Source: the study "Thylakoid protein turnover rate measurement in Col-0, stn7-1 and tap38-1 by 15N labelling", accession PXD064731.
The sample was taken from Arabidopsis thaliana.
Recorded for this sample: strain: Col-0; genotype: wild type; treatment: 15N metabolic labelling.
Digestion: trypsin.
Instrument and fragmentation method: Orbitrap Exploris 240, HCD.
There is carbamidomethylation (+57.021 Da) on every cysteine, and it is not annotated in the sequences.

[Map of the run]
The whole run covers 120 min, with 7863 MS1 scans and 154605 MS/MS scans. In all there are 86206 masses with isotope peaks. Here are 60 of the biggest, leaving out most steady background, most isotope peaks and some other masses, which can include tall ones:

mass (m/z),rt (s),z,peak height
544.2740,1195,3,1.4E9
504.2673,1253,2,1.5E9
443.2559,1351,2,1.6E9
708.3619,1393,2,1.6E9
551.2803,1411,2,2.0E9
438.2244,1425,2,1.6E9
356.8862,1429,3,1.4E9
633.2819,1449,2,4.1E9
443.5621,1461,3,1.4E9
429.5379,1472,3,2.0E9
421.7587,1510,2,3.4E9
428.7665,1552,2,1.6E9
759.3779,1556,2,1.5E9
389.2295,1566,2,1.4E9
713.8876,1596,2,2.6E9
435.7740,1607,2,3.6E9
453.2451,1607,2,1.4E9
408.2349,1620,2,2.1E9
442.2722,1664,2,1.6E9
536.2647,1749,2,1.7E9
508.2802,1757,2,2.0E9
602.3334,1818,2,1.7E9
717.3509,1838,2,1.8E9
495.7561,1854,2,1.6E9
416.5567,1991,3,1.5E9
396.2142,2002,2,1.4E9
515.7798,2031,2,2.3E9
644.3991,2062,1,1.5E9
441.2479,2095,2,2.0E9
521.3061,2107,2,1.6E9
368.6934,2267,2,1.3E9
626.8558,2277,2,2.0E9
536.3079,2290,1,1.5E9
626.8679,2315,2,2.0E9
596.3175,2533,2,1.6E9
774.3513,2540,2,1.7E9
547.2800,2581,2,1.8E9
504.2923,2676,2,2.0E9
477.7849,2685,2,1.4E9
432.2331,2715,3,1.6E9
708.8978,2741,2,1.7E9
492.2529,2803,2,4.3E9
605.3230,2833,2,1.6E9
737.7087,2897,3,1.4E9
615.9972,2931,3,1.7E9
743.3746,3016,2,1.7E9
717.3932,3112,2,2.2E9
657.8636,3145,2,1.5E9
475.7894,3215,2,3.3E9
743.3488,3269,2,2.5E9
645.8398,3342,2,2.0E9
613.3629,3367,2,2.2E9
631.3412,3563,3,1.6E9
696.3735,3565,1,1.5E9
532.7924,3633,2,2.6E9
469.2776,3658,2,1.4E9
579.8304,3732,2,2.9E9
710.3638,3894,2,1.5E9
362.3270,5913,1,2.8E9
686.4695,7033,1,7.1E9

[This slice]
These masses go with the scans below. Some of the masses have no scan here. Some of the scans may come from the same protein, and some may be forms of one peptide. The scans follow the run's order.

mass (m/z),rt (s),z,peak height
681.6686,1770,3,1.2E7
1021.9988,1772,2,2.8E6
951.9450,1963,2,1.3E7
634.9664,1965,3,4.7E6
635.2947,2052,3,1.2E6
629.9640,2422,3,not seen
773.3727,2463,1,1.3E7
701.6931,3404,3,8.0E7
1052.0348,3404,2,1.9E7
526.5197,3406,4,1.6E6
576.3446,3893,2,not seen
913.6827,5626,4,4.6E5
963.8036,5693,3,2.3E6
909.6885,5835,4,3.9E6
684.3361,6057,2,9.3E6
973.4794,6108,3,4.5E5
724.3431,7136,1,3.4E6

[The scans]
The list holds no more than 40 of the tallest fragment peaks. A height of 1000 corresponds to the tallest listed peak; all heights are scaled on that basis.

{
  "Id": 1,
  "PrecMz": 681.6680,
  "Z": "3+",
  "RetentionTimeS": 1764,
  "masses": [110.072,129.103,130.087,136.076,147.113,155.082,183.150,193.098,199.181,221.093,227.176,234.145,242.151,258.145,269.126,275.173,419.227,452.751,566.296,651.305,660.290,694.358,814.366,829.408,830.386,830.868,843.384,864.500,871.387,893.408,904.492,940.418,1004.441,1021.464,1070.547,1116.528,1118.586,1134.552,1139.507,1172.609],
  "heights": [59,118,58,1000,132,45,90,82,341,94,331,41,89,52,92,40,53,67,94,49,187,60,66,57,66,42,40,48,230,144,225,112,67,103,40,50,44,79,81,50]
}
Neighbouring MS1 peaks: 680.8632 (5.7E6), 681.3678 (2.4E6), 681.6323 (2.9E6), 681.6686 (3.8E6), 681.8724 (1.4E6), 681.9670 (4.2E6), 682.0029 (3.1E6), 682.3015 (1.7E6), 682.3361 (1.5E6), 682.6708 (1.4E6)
Peptide matches:
#1 RSGGGMGGPGGPGNPLQFGQSK (0.90)
Labelled peaks: 129.103 (y1-H2O), 130.087 (y1-NH3), 147.113 (y1), 234.145 (y2), 269.126 (int PGN), 419.227 (y4), 452.751 (y8++), 566.296 (y5), 660.290 (b8), 694.358 (y6), 814.366 (b10), 871.387 (b11), 904.492 (y8), 1139.507 (b14), 1172.609 (y11)

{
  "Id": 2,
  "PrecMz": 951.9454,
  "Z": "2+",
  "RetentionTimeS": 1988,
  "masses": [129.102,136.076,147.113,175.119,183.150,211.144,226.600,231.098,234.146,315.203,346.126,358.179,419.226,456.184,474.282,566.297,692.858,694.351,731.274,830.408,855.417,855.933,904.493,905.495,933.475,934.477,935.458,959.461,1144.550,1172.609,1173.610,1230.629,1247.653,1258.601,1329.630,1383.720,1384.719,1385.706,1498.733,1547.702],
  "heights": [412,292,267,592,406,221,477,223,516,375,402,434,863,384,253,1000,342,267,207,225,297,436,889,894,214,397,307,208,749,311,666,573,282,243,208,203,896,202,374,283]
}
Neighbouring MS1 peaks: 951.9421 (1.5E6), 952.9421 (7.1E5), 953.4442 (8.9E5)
Compared with scan 1, the neutral mass is about 140.11 Da lighter. Recurring here: that scan's y1, y2, y4, y5, y6, y8 and y11. Shifted by that mass: that scan's b11 to 731.274 (b10 here).
Peptide matches:
#1 SGGGM(ox)GGPGGPGNPLQFGQSK (0.90)
Labelled peaks: 129.102 (y1-H2O), 147.113 (y1), 234.146 (y2), 419.226 (y4), 456.184 (b7-CH4SO), 566.297 (y5), 694.351 (y6), 731.274 (b10), 904.493 (y8), 905.495 (y8 M+1), 1172.609 (y11), 1383.720 (y14)

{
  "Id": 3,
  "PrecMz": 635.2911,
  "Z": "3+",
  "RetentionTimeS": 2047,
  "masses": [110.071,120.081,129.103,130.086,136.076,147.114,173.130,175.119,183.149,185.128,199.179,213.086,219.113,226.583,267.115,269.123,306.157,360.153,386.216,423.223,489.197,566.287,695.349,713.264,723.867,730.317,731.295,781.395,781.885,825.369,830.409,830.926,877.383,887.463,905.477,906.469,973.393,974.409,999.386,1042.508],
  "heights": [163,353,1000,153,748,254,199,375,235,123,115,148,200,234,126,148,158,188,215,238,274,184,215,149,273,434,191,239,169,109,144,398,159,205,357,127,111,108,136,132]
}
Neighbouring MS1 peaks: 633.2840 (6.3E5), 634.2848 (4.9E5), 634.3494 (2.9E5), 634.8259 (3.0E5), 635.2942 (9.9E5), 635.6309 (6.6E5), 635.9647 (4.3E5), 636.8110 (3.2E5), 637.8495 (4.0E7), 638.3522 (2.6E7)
Peptide matches:
#1 SGGGM(ox)GGPGGPGNPLQ(deam)FGQSK (0.35)
#2 SGGGMGGP(ox)GGPGNPLQ(deam)FGQSK (0.15)
#3 SGGGMGGPGGP(ox)GNPLQ(deam)FGQSK (0.05)
The fragments leave the site open.
Labelled peaks (first sequence): 120.081 (immonium F), 129.103 (y1-H2O), 130.086 (y1-NH3), 147.114 (y1), 566.287 (y5), 695.349 (y6), 713.264 (b10-H2O), 887.463 (y8-H2O), 905.477 (y8), 999.386 (b13)

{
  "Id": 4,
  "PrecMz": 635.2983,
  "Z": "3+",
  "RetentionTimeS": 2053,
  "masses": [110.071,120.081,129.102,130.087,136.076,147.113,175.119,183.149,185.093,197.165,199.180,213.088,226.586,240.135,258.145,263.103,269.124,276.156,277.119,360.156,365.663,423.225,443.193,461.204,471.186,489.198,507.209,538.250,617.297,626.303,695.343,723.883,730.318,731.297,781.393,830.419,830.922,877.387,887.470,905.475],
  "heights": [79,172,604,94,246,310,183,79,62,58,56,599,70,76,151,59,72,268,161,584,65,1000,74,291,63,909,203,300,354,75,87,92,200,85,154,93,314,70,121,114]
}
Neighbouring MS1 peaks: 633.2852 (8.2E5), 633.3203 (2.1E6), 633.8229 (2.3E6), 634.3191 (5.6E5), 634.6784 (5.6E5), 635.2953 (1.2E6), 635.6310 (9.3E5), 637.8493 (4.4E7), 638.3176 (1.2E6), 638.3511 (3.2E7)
Peptide matches:
#1 SGGGM(ox)GGPGGPGNPLQ(deam)FGQSK (0.20)
#2 SGGGM(ox)GGPGGPGNPLQFGQ(deam)SK (0.15)
#3 SGGGMGGP(ox)GGPGNPLQFGQ(deam)SK (0.05)
#4 SGGGMGGPGGP(ox)GNPLQFGQ(deam)SK (0.05)
The fragments leave the site open.
Labelled peaks (first sequence): 120.081 (immonium F), 129.102 (y1-H2O), 130.087 (y1-NH3), 147.113 (y1), 695.343 (y6), 887.470 (y8-H2O), 905.475 (y8)

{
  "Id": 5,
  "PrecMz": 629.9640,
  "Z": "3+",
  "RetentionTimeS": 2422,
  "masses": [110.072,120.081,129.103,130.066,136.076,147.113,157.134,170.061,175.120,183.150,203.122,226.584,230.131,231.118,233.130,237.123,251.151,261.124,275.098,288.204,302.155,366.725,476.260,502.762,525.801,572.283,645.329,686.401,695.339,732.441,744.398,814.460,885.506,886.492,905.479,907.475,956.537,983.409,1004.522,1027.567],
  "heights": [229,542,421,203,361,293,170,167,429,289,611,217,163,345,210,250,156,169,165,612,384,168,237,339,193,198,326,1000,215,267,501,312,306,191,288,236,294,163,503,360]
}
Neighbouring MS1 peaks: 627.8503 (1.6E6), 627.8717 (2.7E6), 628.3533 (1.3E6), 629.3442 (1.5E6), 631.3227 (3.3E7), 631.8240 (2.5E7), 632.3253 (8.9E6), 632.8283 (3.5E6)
Peptide matches:
#1 SGGGMGGPGGPGNPLQ(deam)FGQSK (0.30)
#2 SGGGMGGPGGPGNPLQFGQ(deam)SK (0.20)
The fragments leave the site open.
Labelled peaks (first sequence): 120.081 (immonium F), 129.103 (y1-H2O), 147.113 (y1), 695.339 (y6), 905.479 (y8), 983.409 (b13)

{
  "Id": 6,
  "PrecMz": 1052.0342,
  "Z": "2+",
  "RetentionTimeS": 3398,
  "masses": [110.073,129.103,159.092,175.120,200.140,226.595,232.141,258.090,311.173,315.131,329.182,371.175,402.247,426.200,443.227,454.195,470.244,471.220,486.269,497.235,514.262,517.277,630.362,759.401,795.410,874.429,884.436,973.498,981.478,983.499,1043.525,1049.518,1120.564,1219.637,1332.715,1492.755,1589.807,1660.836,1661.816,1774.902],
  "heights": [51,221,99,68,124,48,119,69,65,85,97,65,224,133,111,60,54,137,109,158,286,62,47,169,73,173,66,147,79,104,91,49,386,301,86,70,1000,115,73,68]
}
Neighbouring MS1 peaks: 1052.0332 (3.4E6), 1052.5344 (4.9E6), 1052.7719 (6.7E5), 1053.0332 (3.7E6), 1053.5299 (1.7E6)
Peptide matches:
#1 AKENAPCIVFVDEIDAVGR (0.99)
Labelled peaks: 175.120 (y1), 200.140 (b2), 232.141 (y2), 258.090 (int PC), 311.173 (b3-H2O), 315.131 (int ENA), 329.182 (b3), 371.175 (int PCI), 402.247 (y4), 426.200 (b4-NH3), 443.227 (b4), 470.244 (int PCIV), 486.269 (a5), 497.235 (b5-NH3), 514.262 (b5), 517.277 (y5), 630.362 (y6), 759.401 (y7), 795.410 (y14++), 874.429 (y8), 884.436 (b8), 973.498 (y9), 983.499 (b9), 1043.525 (parent-NH3++), 1120.564 (y10), 1219.637 (y11), 1332.715 (y12), 1492.755 (y13), 1589.807 (y14), 1660.836 (y15), 1774.902 (y16)

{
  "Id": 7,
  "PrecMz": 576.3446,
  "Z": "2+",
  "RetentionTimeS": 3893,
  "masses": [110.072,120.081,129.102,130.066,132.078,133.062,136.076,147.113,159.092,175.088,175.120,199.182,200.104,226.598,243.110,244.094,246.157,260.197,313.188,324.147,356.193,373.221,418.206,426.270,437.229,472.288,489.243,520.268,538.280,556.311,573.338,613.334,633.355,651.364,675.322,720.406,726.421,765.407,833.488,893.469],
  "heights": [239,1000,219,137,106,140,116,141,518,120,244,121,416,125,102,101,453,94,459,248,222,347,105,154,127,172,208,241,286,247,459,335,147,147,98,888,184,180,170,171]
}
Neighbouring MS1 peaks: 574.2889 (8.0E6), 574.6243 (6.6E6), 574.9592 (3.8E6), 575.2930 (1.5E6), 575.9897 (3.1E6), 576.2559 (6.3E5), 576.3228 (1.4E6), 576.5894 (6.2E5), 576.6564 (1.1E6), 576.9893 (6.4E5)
Peptide matches:
#1 (carb)-GVLLIGPPGTGK (0.85)
Labelled peaks: 129.102 (y1-H2O), 147.113 (y1), 200.104 (b2), 313.188 (b3), 426.270 (b4), 556.311 (y6), 613.334 (y7), 726.421 (y8)

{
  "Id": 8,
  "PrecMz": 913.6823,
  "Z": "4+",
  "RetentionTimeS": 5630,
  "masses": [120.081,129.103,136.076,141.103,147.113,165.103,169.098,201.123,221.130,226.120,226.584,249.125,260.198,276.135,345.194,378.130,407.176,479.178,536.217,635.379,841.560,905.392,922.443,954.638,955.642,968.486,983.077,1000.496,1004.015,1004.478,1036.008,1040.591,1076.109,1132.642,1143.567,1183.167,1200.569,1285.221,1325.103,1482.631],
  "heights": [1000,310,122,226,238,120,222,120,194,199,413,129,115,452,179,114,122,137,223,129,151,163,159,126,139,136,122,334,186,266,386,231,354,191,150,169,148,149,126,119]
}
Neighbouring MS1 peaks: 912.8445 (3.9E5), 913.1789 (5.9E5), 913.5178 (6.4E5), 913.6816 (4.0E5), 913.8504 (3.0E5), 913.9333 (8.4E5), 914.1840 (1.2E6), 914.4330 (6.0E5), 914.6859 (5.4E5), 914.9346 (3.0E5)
Peptide matches:
#1 FQMEPNTGVTFDDVAGVDEAKQDFM(ox)EVVEFLK (0.90)
Labelled peaks: 120.081 (immonium F), 129.103 (y1-H2O), 147.113 (y1), 201.123 (int VT), 221.130 (int TF-CO), 249.125 (int TF), 260.198 (y2), 276.135 (b2), 378.130 (int FDD), 407.176 (b3), 479.178 (int TFDD), 536.217 (b4), 635.379 (y5), 905.392 (b8), 922.443 (y15++), 968.486 (y17-CH4SO++), 1000.496 (y17++), 1004.015 (y18-CH4SO++), 1036.008 (y18++), 1200.569 (y21++), 1482.631 (b13)

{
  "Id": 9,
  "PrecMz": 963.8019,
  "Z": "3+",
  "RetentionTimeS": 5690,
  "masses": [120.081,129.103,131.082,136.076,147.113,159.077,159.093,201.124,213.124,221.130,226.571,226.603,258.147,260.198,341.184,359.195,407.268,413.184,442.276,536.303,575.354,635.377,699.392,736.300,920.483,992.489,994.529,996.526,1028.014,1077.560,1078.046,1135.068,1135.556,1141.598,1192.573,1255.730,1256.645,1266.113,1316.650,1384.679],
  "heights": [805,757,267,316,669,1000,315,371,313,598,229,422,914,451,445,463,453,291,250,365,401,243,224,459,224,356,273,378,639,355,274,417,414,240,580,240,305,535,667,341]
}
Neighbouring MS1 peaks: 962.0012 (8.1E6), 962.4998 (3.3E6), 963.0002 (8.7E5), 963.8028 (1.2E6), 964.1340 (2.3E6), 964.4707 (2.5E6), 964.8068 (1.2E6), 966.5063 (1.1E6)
Compared with scan 8, the neutral mass is about 762.32 Da lighter. The peaks in common include that scan's y1, y2 and y5.
Peptide matches:
#1 TGVTFDDVAGVDEAKQDFMEVVEFLK (0.99)
Labelled peaks: 120.081 (immonium F), 129.103 (y1-H2O), 131.082 (a2), 147.113 (y1), 159.077 (b2), 201.124 (int VT), 258.147 (b3), 260.198 (y2), 341.184 (b4-H2O), 359.195 (b4), 407.268 (y3), 536.303 (y4), 635.377 (y5), 992.489 (y17++), 994.529 (y8), 1028.014 (y18++), 1077.560 (y19++), 1135.068 (y20++), 1141.598 (y9), 1192.573 (y21++), 1256.645 (y10), 1266.113 (y22++), 1316.650 (y23++), 1384.679 (y11)

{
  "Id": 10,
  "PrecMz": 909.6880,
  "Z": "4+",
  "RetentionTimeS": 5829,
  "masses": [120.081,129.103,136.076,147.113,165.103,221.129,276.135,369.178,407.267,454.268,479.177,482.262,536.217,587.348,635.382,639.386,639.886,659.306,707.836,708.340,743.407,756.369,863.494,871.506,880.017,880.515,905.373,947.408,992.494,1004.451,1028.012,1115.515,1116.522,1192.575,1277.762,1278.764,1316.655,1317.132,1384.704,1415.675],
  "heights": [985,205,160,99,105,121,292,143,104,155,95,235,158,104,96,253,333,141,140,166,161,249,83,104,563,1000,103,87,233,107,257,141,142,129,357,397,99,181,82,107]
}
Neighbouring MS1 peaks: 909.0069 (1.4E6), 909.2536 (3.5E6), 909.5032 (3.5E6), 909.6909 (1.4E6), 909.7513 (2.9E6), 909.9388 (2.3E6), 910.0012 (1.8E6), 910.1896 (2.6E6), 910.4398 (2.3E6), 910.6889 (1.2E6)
Against scan 8, the neutral mass is about 15.98 Da lighter. Recurring here: scan 8's b2, b4, y1 and y5. Shifted by that mass, divided by the ion's charge: that scan's y17++ to 992.494, y18++ to 1028.012, y21++ to 1192.575.
Peptide matches:
#1 FQMEPNTGVTFDDVAGVDEAKQDFMEVVEFLK (0.90)
Labelled peaks: 120.081 (immonium F), 129.103 (y1-H2O), 147.113 (y1), 276.135 (b2), 407.267 (y3), 479.177 (int TFDD), 536.217 (b4), 635.382 (y5), 863.494 (y7), 992.494 (y17++), 1004.451 (b9), 1028.012 (y18++), 1192.575 (y21++)

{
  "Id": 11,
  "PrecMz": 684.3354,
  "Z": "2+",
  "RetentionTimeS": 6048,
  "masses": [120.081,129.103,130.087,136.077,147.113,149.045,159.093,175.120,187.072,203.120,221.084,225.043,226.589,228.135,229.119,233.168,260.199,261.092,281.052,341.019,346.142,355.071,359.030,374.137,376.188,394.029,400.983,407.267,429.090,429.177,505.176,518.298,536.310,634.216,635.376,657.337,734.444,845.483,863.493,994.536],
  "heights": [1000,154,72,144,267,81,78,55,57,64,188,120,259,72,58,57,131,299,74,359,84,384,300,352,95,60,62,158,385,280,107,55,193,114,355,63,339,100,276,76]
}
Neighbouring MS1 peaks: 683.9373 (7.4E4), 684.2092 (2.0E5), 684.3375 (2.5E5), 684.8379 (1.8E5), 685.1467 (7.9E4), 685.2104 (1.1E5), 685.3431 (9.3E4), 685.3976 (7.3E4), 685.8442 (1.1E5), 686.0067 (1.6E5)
Relative to scan 9, the neutral mass is about 1521.73 Da lighter. The peaks in common include that scan's y1, y2, y3, y4, y5 and y8.
Peptide matches:
#1 (pyro)-QDFMEVVEFLK (0.99)
Labelled peaks: 120.081 (immonium F), 129.103 (y1-H2O), 130.087 (y1-NH3), 147.113 (y1), 229.119 (int EV), 260.199 (y2), 261.092 (int ME), 346.142 (a3), 374.137 (b3), 376.188 (int VEF), 407.267 (y3), 505.176 (b4), 518.298 (y4-H2O), 536.310 (y4), 634.216 (b5), 635.376 (y5), 734.444 (y6), 845.483 (y7-H2O), 863.493 (y7), 994.536 (y8)

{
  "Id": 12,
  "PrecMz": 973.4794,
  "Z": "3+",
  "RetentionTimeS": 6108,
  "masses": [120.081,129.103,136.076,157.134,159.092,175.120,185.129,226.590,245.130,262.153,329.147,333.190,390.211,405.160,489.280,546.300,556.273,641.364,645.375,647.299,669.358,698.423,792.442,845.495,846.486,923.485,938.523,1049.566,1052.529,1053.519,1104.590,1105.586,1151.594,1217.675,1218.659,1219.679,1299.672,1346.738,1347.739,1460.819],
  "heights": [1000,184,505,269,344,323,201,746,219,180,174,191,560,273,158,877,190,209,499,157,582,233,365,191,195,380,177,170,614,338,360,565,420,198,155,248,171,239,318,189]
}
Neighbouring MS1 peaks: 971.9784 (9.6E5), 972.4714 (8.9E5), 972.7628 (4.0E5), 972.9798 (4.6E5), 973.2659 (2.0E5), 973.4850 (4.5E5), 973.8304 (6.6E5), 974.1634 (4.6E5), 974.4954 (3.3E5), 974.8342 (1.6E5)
Peptide matches:
#1 AIAGEAGVPFFSISGSEFVEMFVGVGASR (0.90)
Labelled peaks: 120.081 (immonium F), 157.134 (a2), 175.120 (y1), 185.129 (b2), 245.130 (y2-NH3), 262.153 (y2), 329.147 (int AGEA), 333.190 (y3), 390.211 (y4), 489.280 (y5), 546.300 (y6), 641.364 (a8), 645.375 (y7), 669.358 (b8), 792.442 (y8), 923.485 (y9), 1052.529 (y10), 1151.594 (y11)

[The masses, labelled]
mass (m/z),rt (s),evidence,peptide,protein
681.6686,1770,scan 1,RSGGGMGGPGGPGNPLQFGQSK,FTSH2
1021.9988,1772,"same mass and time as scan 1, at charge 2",RSGGGMGGPGGPGNPLQFGQSK,FTSH2
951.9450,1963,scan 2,SGGGM(ox)GGPGGPGNPLQFGQSK,FTSH2
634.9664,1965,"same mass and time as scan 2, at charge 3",SGGGM(ox)GGPGGPGNPLQFGQSK,FTSH2
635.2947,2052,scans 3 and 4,SGGGM(ox)GGPGGPGNPLQ(deam)FGQSK (only a guess),"FTSH2, if the peptide is right"
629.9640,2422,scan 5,SGGGMGGPGGPGNPLQ(deam)FGQSK (only a guess),"FTSH2, if the peptide is right"
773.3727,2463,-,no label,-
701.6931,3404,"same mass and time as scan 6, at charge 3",AKENAPCIVFVDEIDAVGR,FTSH2 (or a close relative)
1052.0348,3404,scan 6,AKENAPCIVFVDEIDAVGR,FTSH2 (or a close relative)
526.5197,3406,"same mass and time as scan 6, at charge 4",AKENAPCIVFVDEIDAVGR,FTSH2 (or a close relative)
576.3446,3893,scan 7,(carb)-GVLLIGPPGTGK,FTSH2
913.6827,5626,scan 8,FQMEPNTGVTFDDVAGVDEAKQDFM(ox)EVVEFLK,FTSH2 (or a close relative)
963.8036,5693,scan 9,TGVTFDDVAGVDEAKQDFMEVVEFLK,FTSH2 (or a close relative)
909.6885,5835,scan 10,FQMEPNTGVTFDDVAGVDEAKQDFMEVVEFLK,FTSH2 (or a close relative)
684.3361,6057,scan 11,(pyro)-QDFMEVVEFLK,FTSH2 (or a close relative)
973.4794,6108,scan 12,AIAGEAGVPFFSISGSEFVEMFVGVGASR,FTSH2 (or a close relative)
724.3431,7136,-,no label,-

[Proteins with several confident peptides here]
- Scans 1, 2, 6, 7, 8, 9, 10, 11 and 12: 8 peptides of ATP-dependent zinc metalloprotease FTSH 2, chloroplastic (FTSH2, O80860). These scans cover residues 192-213, 216-247, 262-273, 279-307 and 315-333 of its 695 residues. 5 of the peptides could also come from a close relative. Scans 3, 4 and 5 may belong here too.